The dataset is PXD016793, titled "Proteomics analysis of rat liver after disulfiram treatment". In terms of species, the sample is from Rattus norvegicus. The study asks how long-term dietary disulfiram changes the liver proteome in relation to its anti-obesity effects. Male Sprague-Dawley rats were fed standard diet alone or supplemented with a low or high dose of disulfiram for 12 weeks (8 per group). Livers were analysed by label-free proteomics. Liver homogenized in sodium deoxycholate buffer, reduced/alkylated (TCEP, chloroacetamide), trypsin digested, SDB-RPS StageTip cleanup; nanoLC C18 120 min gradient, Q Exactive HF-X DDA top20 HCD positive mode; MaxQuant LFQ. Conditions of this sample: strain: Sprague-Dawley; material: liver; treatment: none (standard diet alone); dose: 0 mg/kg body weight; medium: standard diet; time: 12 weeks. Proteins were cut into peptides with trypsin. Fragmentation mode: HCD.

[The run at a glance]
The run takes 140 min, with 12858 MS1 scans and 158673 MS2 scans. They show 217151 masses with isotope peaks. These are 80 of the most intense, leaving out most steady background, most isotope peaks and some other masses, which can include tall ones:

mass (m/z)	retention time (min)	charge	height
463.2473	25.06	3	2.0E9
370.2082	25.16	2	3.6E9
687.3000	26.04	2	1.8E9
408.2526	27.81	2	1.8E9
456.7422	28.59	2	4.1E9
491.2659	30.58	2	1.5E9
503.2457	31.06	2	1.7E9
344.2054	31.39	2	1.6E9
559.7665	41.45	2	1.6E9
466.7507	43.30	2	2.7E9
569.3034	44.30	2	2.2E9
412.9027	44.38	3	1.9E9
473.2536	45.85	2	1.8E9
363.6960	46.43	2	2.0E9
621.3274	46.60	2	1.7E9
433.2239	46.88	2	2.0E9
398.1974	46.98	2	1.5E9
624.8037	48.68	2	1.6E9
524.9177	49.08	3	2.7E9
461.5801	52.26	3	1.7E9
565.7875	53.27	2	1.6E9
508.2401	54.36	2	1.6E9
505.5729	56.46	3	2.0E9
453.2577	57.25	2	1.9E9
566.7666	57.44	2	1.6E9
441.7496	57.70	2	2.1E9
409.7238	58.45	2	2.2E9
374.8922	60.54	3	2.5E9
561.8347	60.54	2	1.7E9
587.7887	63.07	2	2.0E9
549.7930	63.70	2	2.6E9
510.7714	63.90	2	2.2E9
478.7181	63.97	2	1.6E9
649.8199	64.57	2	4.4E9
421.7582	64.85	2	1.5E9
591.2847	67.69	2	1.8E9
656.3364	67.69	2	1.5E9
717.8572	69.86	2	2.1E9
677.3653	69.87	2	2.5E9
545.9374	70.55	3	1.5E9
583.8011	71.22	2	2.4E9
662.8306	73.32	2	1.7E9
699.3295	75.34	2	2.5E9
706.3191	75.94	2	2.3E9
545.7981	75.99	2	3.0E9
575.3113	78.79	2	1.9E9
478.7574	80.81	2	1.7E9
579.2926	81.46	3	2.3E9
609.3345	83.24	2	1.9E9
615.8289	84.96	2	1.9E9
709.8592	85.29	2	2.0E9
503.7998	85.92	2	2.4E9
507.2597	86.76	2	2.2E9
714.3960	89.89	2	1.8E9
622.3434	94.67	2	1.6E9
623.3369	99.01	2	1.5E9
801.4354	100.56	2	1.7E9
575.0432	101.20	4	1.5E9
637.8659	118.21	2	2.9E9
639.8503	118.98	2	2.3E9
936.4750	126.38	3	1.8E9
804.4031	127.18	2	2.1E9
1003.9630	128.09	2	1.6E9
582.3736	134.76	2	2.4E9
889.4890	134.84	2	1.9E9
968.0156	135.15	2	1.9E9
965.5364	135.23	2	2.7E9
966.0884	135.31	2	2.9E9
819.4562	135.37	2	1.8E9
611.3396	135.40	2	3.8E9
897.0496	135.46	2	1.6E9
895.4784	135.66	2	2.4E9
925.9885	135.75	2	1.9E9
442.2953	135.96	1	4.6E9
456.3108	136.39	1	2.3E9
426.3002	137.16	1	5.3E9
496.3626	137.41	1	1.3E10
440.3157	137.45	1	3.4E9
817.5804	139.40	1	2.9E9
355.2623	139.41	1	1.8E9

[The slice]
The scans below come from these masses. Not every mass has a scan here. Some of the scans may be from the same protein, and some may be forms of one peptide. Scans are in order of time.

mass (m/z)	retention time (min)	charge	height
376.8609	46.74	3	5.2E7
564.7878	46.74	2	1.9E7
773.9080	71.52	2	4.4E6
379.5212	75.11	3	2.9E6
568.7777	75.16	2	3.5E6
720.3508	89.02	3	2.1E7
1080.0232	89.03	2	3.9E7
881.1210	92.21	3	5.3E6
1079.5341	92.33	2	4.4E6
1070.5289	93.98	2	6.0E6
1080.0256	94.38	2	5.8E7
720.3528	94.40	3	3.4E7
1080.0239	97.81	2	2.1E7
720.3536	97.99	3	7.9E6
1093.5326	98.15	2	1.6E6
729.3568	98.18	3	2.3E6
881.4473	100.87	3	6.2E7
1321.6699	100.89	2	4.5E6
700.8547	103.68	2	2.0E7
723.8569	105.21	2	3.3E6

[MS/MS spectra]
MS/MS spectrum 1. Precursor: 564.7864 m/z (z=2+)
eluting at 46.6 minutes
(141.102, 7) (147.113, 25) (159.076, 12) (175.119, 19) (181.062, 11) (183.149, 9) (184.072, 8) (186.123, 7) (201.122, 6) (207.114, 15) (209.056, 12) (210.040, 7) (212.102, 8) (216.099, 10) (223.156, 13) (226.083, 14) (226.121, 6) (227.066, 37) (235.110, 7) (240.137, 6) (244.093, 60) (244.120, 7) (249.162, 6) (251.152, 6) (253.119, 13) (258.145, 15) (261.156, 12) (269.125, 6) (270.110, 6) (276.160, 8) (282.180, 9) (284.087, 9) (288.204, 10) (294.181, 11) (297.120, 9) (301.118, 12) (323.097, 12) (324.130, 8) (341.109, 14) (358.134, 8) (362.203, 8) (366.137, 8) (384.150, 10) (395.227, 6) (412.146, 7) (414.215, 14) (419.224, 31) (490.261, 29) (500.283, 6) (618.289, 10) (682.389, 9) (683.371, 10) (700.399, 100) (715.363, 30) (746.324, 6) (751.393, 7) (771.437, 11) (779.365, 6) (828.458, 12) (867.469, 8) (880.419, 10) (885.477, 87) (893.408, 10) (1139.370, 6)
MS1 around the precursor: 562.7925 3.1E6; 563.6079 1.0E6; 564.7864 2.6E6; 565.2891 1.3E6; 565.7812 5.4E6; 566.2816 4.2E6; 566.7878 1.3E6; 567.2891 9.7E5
Top hit: DQGGAPLAGTNK, very strong
Explained peaks: y1 = 147.113, internal GT = 159.076, a2 = 216.099, b2-H2O = 226.083, b2-NH3 = 227.066, b2 = 244.093, y2 = 261.156, internal APL = 282.180, b3-NH3 = 284.087, b3 = 301.118, b4-NH3 = 341.109, b4 = 358.134, y3 = 362.203, b5-NH3 = 412.146, y4 = 419.224, y5 = 490.261, y7-H2O = 682.389, y7-NH3 = 683.371, y7 = 700.399, y8 = 771.437, y9 = 828.458, y10-H2O = 867.469, y10 = 885.477

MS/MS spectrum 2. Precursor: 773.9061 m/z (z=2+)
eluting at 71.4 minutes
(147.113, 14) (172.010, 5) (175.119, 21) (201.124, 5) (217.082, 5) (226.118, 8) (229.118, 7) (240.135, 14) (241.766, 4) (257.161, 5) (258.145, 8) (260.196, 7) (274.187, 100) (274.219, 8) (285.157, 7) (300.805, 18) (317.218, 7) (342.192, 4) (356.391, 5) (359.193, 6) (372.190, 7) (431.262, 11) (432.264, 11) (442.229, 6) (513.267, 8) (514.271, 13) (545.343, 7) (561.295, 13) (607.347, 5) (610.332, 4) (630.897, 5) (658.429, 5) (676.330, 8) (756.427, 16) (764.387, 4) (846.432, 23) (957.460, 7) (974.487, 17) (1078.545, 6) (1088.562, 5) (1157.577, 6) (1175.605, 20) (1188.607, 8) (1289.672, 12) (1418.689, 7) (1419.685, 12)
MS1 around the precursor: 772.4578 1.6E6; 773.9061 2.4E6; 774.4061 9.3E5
Top hit: KETTIQGLDGLSER, very strong
Explained peaks: y1 = 175.119, b2-H2O = 240.135, b2 = 258.145, b3 = 359.193, b4-H2O = 442.229, b10-H2O^2 = 513.267, y5 = 561.295, y6 = 676.330, y8 = 846.432, y9-NH3 = 957.460, y9 = 974.487, y11 = 1188.607, y12 = 1289.672, y13 = 1418.689

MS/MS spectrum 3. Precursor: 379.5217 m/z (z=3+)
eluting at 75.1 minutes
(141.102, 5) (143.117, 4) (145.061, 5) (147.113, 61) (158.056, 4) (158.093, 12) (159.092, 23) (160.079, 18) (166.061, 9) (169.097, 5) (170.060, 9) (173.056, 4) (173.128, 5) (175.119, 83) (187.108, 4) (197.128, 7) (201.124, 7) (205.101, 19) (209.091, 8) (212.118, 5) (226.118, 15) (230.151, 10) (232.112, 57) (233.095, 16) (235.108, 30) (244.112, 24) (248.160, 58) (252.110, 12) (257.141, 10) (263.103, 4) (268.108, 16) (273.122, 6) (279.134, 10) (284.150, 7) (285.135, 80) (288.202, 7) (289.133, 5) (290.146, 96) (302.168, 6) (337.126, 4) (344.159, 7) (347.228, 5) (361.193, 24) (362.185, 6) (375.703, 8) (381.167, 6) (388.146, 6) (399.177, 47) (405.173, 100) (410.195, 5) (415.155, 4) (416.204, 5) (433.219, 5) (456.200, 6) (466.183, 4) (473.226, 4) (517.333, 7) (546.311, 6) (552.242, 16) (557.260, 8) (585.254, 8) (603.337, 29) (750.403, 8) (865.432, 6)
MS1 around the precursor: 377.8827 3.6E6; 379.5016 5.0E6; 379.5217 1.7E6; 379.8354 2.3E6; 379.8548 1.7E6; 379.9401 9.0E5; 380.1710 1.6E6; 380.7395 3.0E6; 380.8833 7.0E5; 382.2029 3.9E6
Top hit: DGVDFGK[Carbamidomethyl]WR, strong
Explained peaks: a2 = 145.061, y1-NH3 = 158.093, immonium W = 159.092, b2 = 173.056, y1 = 175.119, y4^2 = 302.168, y2 = 361.193, y5^2 = 375.703, y6^2 = 433.219, y3 = 546.311, y4 = 603.337, y5 = 750.403, y6 = 865.432

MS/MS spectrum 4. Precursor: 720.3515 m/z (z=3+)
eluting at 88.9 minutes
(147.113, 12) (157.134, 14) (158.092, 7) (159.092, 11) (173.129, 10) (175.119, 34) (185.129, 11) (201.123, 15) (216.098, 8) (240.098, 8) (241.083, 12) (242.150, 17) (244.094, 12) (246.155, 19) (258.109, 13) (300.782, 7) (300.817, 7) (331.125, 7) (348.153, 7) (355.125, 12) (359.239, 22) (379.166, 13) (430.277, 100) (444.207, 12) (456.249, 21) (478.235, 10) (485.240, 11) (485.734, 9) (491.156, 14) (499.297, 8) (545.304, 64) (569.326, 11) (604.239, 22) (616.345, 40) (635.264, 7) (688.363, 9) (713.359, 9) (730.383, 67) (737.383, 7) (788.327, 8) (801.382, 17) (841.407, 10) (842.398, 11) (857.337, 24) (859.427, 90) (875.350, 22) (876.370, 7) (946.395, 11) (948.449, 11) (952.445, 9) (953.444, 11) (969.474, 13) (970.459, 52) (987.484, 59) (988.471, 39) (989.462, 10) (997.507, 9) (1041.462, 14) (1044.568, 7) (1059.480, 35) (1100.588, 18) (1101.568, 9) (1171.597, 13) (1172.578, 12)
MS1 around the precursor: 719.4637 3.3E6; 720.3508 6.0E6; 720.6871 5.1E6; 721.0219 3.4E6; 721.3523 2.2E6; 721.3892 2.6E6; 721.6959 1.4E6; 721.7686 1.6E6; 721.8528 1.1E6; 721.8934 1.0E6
Top hit: ISDQC[Carbamidomethyl]PSSLAIQENAN[Deamidated]ALAR, very strong
Explained peaks: internal LA-CO = 157.134, y1-NH3 = 158.092, a2 = 173.129, y1 = 175.119, internal LA = 185.129, b2 = 201.123, internal DQ-CO = 216.098, internal QE-H2O = 240.098, internal IQ = 242.150, internal DQ = 244.094, y2 = 246.155, internal QE = 258.109, internal SDQ = 331.125, y3 = 359.239, y4 = 430.277, b4 = 444.207, internal PSSLA = 456.249, y9-H2O^2 = 485.240, y9-NH3^2 = 485.734, internal SDQC[Carbamidomethyl] = 491.156, y5 = 545.304, internal PSSLAI = 569.326, b5 = 604.239, y6 = 616.345, y7-NH3 = 713.359, y7 = 730.383, b7 = 788.327, y8-H2O = 841.407, y8-NH3 = 842.398, b8-H2O = 857.337, y8 = 859.427, b8 = 875.350, y9-H2O = 969.474, y9-NH3 = 970.459, y9 = 987.484, b10-H2O = 1041.462, b10 = 1059.480, y11 = 1171.597, b11 = 1172.578

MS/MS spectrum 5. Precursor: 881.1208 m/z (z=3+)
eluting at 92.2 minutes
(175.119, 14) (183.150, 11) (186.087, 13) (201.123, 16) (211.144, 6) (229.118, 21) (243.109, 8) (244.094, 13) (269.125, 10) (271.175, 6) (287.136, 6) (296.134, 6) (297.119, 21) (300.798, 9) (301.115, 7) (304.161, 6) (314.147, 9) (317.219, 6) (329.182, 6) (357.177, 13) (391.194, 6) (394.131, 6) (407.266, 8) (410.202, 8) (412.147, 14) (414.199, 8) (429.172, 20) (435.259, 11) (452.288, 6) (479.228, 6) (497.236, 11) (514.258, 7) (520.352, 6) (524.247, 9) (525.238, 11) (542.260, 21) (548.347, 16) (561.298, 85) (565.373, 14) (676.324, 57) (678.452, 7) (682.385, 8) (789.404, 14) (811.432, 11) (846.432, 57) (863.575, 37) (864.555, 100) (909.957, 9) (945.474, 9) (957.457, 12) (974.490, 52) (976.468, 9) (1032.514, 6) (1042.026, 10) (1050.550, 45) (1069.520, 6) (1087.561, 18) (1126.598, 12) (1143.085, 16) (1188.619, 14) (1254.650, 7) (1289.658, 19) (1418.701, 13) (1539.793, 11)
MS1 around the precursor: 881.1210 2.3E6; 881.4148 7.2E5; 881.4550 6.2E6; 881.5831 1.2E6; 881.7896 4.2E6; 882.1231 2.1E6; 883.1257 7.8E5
Against scan 2, the neutral mass is about 1094.54 Da heavier. Recurring here: scan 2's y1, y5, y6, y8, y9, y11, y12 and y13.
Top hit: LDQGGAPLAGTNKETTIQGLDGLSER, very strong
Explained peaks: y1 = 175.119, internal PL-CO = 183.150, internal QG = 186.087, a2 = 201.123, internal PL = 211.144, b2 = 229.118, internal QGG = 243.109, internal DQ = 244.094, y2-NH3 = 287.136, internal DQG = 301.115, y2 = 304.161, internal QGGA = 314.147, a3 = 329.182, b3 = 357.177, y3 = 391.194, b4 = 414.199, y9-NH3^2 = 479.228, a6 = 514.258, b6-H2O = 524.247, b6-NH3 = 525.238, b6 = 542.260, y5 = 561.298, y6 = 676.324, y7 = 789.404, y8 = 846.432, y17^2 = 909.957, y18^2 = 945.474, y9-NH3 = 957.457, y9 = 974.490, b21-NH3^2 = 1032.514, y20-NH3^2 = 1042.026, y20^2 = 1050.550, b22^2 = 1069.520, y10 = 1087.561, y23^2 = 1143.085, y11 = 1188.619, y12 = 1289.658, y13 = 1418.701

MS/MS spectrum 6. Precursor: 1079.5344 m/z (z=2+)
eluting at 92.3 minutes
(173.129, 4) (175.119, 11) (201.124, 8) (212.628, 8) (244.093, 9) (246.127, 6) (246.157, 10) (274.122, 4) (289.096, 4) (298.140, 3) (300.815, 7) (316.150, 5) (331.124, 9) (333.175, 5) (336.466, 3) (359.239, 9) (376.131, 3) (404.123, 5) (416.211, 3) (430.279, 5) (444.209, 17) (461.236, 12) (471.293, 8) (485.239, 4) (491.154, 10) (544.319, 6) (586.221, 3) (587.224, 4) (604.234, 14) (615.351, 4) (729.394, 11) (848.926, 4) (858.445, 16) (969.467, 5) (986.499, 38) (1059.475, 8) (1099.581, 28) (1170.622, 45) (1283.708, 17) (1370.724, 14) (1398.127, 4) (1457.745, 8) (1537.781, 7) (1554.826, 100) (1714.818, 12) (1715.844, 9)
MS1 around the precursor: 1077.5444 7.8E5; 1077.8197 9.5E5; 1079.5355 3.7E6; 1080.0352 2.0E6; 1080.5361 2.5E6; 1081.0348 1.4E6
Against scan 4, the neutral mass is about 0.98 Da lighter. Shared peaks include scan 4's b2, b4, b5, b10, y1, y2, y3 and y4. Moved by the same mass: scan 4's y5 to 544.319, y7 to 729.394, y8 to 858.445, y9 to 986.499, y11 to 1170.622.
Top hit: ISDQC[Carbamidomethyl]PSSLAIQENANALAR, very strong
Explained peaks: a2 = 173.129, y1 = 175.119, b2 = 201.124, internal DQ = 244.093, y2 = 246.157, internal QC[Carbamidomethyl] = 289.096, b3-H2O = 298.140, b3 = 316.150, internal SDQ = 331.124, y3 = 359.239, internal DQC[Carbamidomethyl] = 404.123, a4 = 416.211, y4 = 430.279, b4 = 444.209, internal SDQC[Carbamidomethyl] = 491.154, y5 = 544.319, b5-H2O = 586.221, b5 = 604.234, y6 = 615.351, y7 = 729.394, y16-H2O^2 = 848.926, y8 = 858.445, y9-NH3 = 969.467, y9 = 986.499, b10 = 1059.475, y10 = 1099.581, y11 = 1170.622, y12 = 1283.708, y13 = 1370.724, y14 = 1457.745, y15-NH3 = 1537.781, y15 = 1554.826

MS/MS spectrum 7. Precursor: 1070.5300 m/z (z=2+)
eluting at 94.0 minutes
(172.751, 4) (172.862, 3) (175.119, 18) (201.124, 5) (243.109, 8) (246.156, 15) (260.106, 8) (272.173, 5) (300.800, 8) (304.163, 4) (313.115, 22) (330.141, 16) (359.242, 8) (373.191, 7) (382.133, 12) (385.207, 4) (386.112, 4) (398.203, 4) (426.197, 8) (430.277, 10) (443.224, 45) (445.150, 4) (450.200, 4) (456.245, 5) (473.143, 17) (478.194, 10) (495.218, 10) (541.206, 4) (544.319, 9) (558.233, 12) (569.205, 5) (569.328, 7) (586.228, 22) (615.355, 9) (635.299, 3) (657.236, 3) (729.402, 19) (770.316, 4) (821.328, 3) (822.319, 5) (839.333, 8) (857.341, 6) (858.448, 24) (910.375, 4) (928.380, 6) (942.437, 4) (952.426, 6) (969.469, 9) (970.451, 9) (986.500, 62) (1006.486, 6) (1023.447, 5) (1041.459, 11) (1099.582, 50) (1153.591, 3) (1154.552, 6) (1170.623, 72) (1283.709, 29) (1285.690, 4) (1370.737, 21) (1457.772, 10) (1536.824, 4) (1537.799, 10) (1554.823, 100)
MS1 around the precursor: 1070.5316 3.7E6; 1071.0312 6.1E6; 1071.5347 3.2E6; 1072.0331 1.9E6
Relative to scan 6, this peptide measures about 18.01 Da lighter. Shared peaks include that scan's y8, y9, y10, y11, y12, y13, y14 and y15. Shifted by that mass: scan 6's b4 to 426.197, b5 to 586.228, b10 to 1041.459.
Top hit: ISD[Dehydrated]QC[Carbamidomethyl]PSSLAIQENANALAR, strong
Explained peaks: y1 = 175.119, b2 = 201.124, y2 = 246.156, internal SD[Dehydrated]Q = 313.115, y3 = 359.242, internal PSSL = 385.207, internal D[Dehydrated]QC[Carbamidomethyl] = 386.112, a4 = 398.203, b4 = 426.197, y4 = 430.277, internal PSSLA = 456.245, internal SD[Dehydrated]QC[Carbamidomethyl] = 473.143, y5 = 544.319, a5 = 558.233, b5-NH3 = 569.205, internal PSSLAI = 569.328, b5 = 586.228, y6 = 615.355, y7 = 729.402, b7 = 770.316, b8-H2O = 839.333, b8 = 857.341, y8 = 858.448, b9-H2O = 952.426, y9-NH3 = 969.469, y9 = 986.500, b10-H2O = 1023.447, b10 = 1041.459, y10 = 1099.582, y11-NH3 = 1153.591, b11 = 1154.552, y11 = 1170.623, y12 = 1283.709, y13 = 1370.737, y14 = 1457.772, y15-H2O = 1536.824, y15-NH3 = 1537.799, y15 = 1554.823

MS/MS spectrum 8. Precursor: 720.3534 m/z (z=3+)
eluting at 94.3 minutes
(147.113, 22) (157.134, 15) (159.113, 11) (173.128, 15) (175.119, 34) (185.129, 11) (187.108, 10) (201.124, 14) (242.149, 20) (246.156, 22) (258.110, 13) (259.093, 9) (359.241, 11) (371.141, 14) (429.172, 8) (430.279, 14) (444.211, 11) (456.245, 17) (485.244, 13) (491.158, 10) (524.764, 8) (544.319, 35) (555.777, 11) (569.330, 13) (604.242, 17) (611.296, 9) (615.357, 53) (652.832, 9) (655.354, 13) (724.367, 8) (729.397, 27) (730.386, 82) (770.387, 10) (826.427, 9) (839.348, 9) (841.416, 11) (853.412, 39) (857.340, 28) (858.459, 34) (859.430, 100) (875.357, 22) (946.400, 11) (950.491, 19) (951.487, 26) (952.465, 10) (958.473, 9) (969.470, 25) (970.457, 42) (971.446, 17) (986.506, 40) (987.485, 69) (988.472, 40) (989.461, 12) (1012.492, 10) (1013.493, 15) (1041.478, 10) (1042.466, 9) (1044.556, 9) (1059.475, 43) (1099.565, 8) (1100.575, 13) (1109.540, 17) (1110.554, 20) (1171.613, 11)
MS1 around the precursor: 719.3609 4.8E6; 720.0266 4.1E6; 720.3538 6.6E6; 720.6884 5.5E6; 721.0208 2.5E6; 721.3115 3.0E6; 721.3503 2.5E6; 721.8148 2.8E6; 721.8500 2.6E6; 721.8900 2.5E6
Same precursor as scan 4, but 5 min later. A modification may sit on another residue here, which would move the fragments between the two sites. Recurring here: scan 4's y1, y2, y3, y4, y7, y8, y9 and y11.
Top hit: ISDQC[Carbamidomethyl]PSSLAIQEN[Deamidated]ANALAR, very strong
Explained peaks: internal LA-CO = 157.134, a2 = 173.128, y1 = 175.119, internal LA = 185.129, b2 = 201.124, internal IQ = 242.149, y2 = 246.156, internal QE = 258.110, y3 = 359.241, y4 = 430.279, b4 = 444.211, internal PSSLA = 456.245, y9-H2O^2 = 485.244, internal SDQC[Carbamidomethyl] = 491.158, y5 = 544.319, internal PSSLAI = 569.330, b5 = 604.242, y6 = 615.357, y7 = 730.386, y8-H2O = 841.416, b8-H2O = 857.340, y8 = 859.430, b8 = 875.357, y9-H2O = 969.470, y9-NH3 = 970.457, y18-NH3^2 = 971.446, y9 = 987.485, b10-H2O = 1041.478, b10-NH3 = 1042.466, b10 = 1059.475, y10 = 1100.575, y11 = 1171.613

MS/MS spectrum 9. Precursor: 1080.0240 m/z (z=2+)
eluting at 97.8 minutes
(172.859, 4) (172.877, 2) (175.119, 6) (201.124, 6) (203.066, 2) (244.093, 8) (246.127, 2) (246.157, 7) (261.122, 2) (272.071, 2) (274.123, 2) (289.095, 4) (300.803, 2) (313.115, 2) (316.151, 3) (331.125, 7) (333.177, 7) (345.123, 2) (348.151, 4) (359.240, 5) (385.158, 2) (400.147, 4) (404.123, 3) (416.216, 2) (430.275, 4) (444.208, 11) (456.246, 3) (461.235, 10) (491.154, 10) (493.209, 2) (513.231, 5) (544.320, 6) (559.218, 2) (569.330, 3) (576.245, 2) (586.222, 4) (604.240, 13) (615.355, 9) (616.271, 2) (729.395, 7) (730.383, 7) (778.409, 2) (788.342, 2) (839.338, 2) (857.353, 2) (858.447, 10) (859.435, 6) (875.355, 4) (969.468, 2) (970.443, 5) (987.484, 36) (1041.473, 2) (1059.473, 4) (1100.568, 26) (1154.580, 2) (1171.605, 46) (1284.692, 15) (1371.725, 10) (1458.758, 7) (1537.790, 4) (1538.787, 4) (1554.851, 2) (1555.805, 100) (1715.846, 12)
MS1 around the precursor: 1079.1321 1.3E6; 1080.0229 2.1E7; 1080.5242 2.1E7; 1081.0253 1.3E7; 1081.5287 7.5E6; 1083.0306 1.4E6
Same neutral mass as scan 4, at another charge, but 9 min later. A modification may sit on another residue here, which would move the fragments between the two sites. Shared peaks include scan 4's b10, y1, y2, y3, y4, y7, y9 and y11.
Top hit: ISDQC[Carbamidomethyl]PSSLAIQEN[Deamidated]ANALAR, moderate; or ISDQC[Carbamidomethyl]PSSLAIQ[Deamidated]ENANALAR, very weak
Explained peaks, assuming the first: y1 = 175.119, b2 = 201.124, internal SD = 203.066, internal DQ = 244.093, y2 = 246.157, internal QC[Carbamidomethyl] = 289.095, internal SDQ-H2O = 313.115, b3 = 316.151, internal SDQ = 331.125, internal C[Carbamidomethyl]PS = 345.123, y3 = 359.240, internal DQC[Carbamidomethyl] = 404.123, a4 = 416.216, y4 = 430.275, b4 = 444.208, internal PSSLA = 456.246, internal SDQC[Carbamidomethyl] = 491.154, y5 = 544.320, internal PSSLAI = 569.330, a5 = 576.245, b5 = 604.240, y6 = 615.355, y7 = 730.383, y15^2 = 778.409, b8-H2O = 857.353, b8 = 875.355, y9-H2O = 969.468, y9 = 987.484, b10-H2O = 1041.473, b10 = 1059.473, y10 = 1100.568, y11-NH3 = 1154.580, y11 = 1171.605, y12 = 1284.692, y13 = 1371.725, y14 = 1458.758, y15-H2O = 1537.790, y15-NH3 = 1538.787, y15 = 1555.805, y16 = 1715.846

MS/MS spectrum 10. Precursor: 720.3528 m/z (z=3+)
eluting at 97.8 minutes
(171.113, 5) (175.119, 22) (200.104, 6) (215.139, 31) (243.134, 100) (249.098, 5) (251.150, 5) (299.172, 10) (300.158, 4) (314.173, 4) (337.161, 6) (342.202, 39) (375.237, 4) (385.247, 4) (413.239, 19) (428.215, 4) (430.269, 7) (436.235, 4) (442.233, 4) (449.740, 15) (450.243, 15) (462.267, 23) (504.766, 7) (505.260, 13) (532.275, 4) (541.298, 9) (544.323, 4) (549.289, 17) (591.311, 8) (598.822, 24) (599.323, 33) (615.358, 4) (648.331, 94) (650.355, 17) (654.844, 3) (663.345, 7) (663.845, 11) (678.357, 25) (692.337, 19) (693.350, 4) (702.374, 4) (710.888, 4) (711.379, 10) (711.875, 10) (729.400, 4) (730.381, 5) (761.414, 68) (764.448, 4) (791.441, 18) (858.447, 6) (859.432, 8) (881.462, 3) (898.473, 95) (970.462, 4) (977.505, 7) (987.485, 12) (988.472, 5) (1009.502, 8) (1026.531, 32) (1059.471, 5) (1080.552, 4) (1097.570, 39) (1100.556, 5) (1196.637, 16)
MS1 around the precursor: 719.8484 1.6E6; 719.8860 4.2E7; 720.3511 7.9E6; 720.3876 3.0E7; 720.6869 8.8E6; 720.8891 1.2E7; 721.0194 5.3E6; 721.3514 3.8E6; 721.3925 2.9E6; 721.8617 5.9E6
Same precursor as scan 8, but 4 min later. The peaks in common include that scan's y1, y4, y5, y6, y7, y8, y9 and y10.
Top hit: ISDQC[Carbamidomethyl]PSSLAIQEN[Deamidated]ANALAR, moderate; or ISDQC[Carbamidomethyl]PSSLAIQ[Deamidated]ENANALAR, very weak
Explained peaks, assuming the first: y1 = 175.119, y4 = 430.269, y5 = 544.323, y6 = 615.358, y7 = 730.381, y8 = 859.432, y9-NH3 = 970.462, y9 = 987.485, b10 = 1059.471, y10 = 1100.556

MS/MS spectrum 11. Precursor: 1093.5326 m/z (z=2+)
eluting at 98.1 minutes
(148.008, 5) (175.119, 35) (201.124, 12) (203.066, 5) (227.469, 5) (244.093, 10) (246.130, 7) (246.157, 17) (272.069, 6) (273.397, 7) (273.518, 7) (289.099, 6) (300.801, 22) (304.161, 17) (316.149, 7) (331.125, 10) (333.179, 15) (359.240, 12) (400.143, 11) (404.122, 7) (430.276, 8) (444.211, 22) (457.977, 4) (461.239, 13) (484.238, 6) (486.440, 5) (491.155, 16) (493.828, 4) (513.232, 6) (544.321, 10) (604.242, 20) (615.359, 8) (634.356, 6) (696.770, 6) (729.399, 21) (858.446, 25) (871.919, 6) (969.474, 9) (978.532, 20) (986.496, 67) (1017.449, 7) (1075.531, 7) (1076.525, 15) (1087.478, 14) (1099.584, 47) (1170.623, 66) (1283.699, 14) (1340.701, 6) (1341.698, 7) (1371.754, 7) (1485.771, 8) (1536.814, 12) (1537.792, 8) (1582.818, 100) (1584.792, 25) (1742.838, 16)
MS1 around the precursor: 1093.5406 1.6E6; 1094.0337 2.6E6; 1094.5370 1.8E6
Top hit: ISDQC[Carbamidomethyl]PS[Formyl]SLAIQENANALAR, weak; or ISDQC[Carbamidomethyl]PSS[Formyl]LAIQENANALAR, weak
Explained peaks, assuming the first: y1 = 175.119, b2 = 201.124, internal SD = 203.066, internal DQ = 244.093, y2 = 246.157, internal QC[Carbamidomethyl] = 289.099, b3 = 316.149, internal SDQ = 331.125, y3 = 359.240, internal DQC[Carbamidomethyl] = 404.122, y4 = 430.276, b4 = 444.211, internal PS[Formyl]SLA = 484.238, internal SDQC[Carbamidomethyl] = 491.155, y5 = 544.321, b5 = 604.242, y6 = 615.359, y7 = 729.399, y8 = 858.446, y16^2 = 871.919, y9-NH3 = 969.474, y9 = 986.496, b10 = 1087.478, y10 = 1099.584, y11 = 1170.623, y12 = 1283.699, y14 = 1485.771, y15 = 1582.818, y16 = 1742.838

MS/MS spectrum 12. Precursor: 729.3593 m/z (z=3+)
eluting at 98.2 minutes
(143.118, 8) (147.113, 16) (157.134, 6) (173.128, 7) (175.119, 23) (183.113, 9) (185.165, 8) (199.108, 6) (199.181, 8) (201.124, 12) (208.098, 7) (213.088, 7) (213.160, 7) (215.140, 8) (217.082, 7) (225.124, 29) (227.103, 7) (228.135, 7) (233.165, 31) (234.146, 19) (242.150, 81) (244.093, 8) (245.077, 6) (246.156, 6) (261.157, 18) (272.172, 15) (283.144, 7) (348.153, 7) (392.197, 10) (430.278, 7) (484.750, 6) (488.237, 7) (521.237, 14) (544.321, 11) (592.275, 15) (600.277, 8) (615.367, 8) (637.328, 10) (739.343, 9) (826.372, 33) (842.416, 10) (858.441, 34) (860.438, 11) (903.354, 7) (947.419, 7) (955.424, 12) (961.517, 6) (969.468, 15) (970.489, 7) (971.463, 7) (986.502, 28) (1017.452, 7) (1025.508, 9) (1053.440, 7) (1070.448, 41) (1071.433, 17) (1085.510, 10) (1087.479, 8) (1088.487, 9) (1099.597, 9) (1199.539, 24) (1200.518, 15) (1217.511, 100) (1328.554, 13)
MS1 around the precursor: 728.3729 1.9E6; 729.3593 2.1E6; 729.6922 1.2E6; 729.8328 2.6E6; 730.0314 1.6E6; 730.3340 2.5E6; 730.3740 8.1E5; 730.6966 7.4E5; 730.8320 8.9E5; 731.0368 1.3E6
Top hit: ISDQC[Carbamidomethyl]PS[Formyl]SLAIQENANALAR, weak; or ISDQC[Carbamidomethyl]PSS[Formyl]LAIQENANALAR, weak
Explained peaks, assuming the first: a2 = 173.128, y1 = 175.119, b2-H2O = 183.113, b2 = 201.124, y2 = 246.156, y4 = 430.278, y9-H2O^2 = 484.750, y5 = 544.321, y6 = 615.367, y8 = 858.441, b8 = 903.354, y9-NH3 = 969.468, y9 = 986.502, b10-NH3 = 1070.448, b10 = 1087.479, b10 isotope = 1088.487, y10 = 1099.597

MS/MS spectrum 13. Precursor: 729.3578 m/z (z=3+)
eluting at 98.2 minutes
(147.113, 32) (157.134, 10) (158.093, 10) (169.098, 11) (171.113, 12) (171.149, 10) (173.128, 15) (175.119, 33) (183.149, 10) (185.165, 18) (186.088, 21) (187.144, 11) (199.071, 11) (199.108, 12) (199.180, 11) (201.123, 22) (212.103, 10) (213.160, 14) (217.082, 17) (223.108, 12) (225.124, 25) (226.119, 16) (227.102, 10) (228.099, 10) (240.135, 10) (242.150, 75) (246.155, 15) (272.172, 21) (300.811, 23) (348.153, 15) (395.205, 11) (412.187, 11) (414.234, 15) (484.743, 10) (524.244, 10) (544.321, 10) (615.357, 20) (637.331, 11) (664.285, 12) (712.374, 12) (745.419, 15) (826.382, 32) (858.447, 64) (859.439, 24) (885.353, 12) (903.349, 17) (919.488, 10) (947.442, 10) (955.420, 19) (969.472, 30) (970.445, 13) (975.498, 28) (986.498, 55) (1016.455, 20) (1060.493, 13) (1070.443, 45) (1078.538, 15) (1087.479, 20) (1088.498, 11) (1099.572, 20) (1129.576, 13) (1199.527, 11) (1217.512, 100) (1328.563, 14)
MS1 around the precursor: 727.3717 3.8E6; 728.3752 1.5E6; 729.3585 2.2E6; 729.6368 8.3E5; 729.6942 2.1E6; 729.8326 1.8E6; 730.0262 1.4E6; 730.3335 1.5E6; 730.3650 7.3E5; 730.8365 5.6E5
Top hit: ISDQC[Carbamidomethyl]PS[Formyl]SLAIQENANALAR, weak; or ISDQC[Carbamidomethyl]PSS[Formyl]LAIQENANALAR, weak; or [Formyl]-ISDQC[Carbamidomethyl]PSSLAIQENANALAR, very weak
Explained peaks, assuming the first: y1-NH3 = 158.093, a2 = 173.128, y1 = 175.119, b2 = 201.123, y2 = 246.155, y9-H2O^2 = 484.743, y5 = 544.321, y6 = 615.357, y7-NH3 = 712.374, y8 = 858.447, b8-H2O = 885.353, b8 = 903.349, y9-NH3 = 969.472, y9 = 986.498, b10-NH3 = 1070.443, b10 = 1087.479, y10 = 1099.572

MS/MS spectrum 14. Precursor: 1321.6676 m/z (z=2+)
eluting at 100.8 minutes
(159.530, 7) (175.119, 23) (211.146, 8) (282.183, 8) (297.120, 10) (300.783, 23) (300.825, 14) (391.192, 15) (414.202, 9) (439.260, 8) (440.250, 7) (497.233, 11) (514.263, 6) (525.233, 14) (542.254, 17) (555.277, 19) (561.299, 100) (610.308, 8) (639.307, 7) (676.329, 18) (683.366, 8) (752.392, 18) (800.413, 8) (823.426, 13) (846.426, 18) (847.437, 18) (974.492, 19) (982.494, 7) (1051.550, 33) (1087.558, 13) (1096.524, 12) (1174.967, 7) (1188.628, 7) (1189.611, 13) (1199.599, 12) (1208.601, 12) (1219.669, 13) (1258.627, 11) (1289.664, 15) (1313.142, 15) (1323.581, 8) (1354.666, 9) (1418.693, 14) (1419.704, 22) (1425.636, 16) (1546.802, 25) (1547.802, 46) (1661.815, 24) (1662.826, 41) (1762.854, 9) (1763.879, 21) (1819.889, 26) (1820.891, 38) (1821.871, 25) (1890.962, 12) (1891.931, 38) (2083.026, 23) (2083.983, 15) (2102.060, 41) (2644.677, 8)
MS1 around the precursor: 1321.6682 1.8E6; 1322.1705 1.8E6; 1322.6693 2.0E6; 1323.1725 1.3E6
Relative to scan 5, this peptide measures about 0.98 Da heavier. Recurring here: scan 5's y5, y6, y8, y9, y10, y11, y12 and y13.
Top hit: LDQGGAPLAGTN[Deamidated]KETTIQGLDGLSER, very strong
Explained peaks: y1 = 175.119, y3 = 391.192, b4 = 414.202, internal PLAGT = 440.250, a6 = 514.263, b6-NH3 = 525.233, b6 = 542.254, internal PLAGTN[Deamidated] = 555.277, y5 = 561.299, b7 = 639.307, y6 = 676.329, b8 = 752.392, b9 = 823.426, y8 = 846.426, y8 isotope = 847.437, y9 = 974.492, y10 = 1087.558, b12 = 1096.524, y11 = 1188.628, y12 = 1289.664, p-NH3^2 = 1313.142, y13 = 1418.693, y13 isotope = 1419.704, y14 = 1546.802, y14 isotope = 1547.802, y15 = 1661.815, y15 isotope = 1662.826, y16 = 1762.854, y17 = 1819.889, y17 isotope = 1820.891, y18 = 1890.962, y20-H2O = 2083.026

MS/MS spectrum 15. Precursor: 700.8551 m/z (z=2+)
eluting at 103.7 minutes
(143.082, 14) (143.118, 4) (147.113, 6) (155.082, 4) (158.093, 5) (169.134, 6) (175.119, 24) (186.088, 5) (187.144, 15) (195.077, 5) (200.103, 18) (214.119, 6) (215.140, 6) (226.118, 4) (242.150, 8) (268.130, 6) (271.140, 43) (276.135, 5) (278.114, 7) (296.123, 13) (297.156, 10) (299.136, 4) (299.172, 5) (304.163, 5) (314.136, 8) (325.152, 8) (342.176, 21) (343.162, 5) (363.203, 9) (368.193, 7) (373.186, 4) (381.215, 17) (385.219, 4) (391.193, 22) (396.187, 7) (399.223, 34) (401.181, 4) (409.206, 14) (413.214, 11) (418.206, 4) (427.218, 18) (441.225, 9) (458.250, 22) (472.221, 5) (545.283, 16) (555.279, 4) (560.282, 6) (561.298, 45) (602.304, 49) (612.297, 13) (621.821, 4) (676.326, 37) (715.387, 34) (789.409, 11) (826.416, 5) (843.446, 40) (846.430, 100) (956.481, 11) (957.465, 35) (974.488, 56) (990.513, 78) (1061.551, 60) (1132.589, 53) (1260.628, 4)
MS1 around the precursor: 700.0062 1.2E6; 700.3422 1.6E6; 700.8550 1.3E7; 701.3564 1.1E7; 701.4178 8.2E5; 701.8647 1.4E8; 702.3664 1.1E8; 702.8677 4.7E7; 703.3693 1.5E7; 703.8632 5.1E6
Against scan 2, this peptide measures about 146.10 Da lighter. The peaks in common include that scan's y1, y5, y6, y8 and y9.
Top hit: [Glu->pyro-Glu]-ETTIQGLDGLSER, moderate
Explained peaks: y1-NH3 = 158.093, y1 = 175.119, b2-H2O = 195.077, b3-H2O = 296.123, internal IQG = 299.172, y2 = 304.163, b3 = 314.136, internal GLDG = 343.162, y3-H2O = 373.186, y3 = 391.193, a4 = 399.223, b4-H2O = 409.206, b4 = 427.218, b5 = 555.279, y5 = 561.298, b6 = 612.297, y6 = 676.326, y7 = 789.409, y8 = 846.430, y9-H2O = 956.481, y9-NH3 = 957.465, y9 = 974.488

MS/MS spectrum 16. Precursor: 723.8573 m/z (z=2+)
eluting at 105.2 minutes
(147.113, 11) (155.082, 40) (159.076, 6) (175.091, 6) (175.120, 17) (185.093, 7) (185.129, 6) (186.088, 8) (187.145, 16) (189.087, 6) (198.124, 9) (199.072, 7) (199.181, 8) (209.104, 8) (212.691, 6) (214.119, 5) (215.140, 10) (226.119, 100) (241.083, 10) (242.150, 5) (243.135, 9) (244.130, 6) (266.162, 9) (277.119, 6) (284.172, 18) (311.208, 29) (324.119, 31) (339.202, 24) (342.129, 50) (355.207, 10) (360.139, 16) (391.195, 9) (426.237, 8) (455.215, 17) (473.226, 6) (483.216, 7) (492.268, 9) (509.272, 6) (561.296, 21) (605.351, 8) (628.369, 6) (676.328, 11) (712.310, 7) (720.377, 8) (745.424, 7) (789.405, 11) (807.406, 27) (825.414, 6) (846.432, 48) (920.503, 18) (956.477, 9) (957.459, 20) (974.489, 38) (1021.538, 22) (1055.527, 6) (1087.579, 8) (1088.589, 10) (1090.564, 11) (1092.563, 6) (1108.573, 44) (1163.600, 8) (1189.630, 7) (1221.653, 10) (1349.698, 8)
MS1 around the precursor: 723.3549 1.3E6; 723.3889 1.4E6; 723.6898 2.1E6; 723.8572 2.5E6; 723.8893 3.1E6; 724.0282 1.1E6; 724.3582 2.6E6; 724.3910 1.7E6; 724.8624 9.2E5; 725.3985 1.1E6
Top hit: [Formyl]-ETTIQGLDGLSER, weak; or ET[Formyl]TIQGLDGLSER, weak
Explained peaks, assuming the first: y1 = 175.120, b2-H2O = 241.083, b3-H2O = 342.129, b3 = 360.139, y3 = 391.195, b4-H2O = 455.215, b4 = 473.226, y5 = 561.296, y6 = 676.328, y7 = 789.405, y8 = 846.432, y9-H2O = 956.477, y9-NH3 = 957.459, y9 = 974.489, y10 = 1087.579, y10 isotope = 1088.589

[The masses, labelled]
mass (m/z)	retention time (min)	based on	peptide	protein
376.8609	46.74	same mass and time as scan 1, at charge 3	DQGGAPLAGTNK	Aldob
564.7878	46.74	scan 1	DQGGAPLAGTNK	Aldob
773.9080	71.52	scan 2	KETTIQGLDGLSER	Aldob
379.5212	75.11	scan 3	DGVDFGK[Carbamidomethyl]WR	Aldob
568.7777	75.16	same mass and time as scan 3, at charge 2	DGVDFGK[Carbamidomethyl]WR	Aldob
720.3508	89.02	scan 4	ISDQC[Carbamidomethyl]PSSLAIQENAN[Deamidated]ALAR	Aldob
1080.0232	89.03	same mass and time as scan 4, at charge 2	ISDQC[Carbamidomethyl]PSSLAIQENAN[Deamidated]ALAR	Aldob
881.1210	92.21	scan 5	LDQGGAPLAGTNKETTIQGLDGLSER	Aldob
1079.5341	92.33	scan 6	ISDQC[Carbamidomethyl]PSSLAIQENANALAR	Aldob
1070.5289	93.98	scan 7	ISD[Dehydrated]QC[Carbamidomethyl]PSSLAIQENANALAR	Aldob
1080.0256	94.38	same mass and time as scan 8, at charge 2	ISDQC[Carbamidomethyl]PSSLAIQEN[Deamidated]ANALAR	Aldob
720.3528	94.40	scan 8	ISDQC[Carbamidomethyl]PSSLAIQEN[Deamidated]ANALAR	Aldob
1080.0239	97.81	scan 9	ISDQC[Carbamidomethyl]PSSLAIQEN[Deamidated]ANALAR (site uncertain)	Aldob
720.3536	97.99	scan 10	ISDQC[Carbamidomethyl]PSSLAIQEN[Deamidated]ANALAR (site uncertain)	Aldob
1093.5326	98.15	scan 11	ISDQC[Carbamidomethyl]PS[Formyl]SLAIQENANALAR (site uncertain)	Aldob
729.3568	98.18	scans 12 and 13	ISDQC[Carbamidomethyl]PS[Formyl]SLAIQENANALAR (only a guess)	Aldob, if the peptide is right
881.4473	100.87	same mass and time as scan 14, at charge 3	LDQGGAPLAGTN[Deamidated]KETTIQGLDGLSER	Aldob
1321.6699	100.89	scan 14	LDQGGAPLAGTN[Deamidated]KETTIQGLDGLSER	Aldob
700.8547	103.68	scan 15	[Glu->pyro-Glu]-ETTIQGLDGLSER (uncertain)	Aldob, if the peptide is right
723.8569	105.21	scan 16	[Formyl]-ETTIQGLDGLSER (site uncertain)	Aldob

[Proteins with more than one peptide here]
- Scans 1, 2, 3, 4, 5, 6, 7, 8, 9, 10, 11, 13, 14 and 16: 6 peptides of Fructose-bisphosphate aldolase B (Aldob, P00884). These scans cover residues 109-134, 141-149 and 154-173 of its 364 residues. Scans 12 and 15 may belong here too.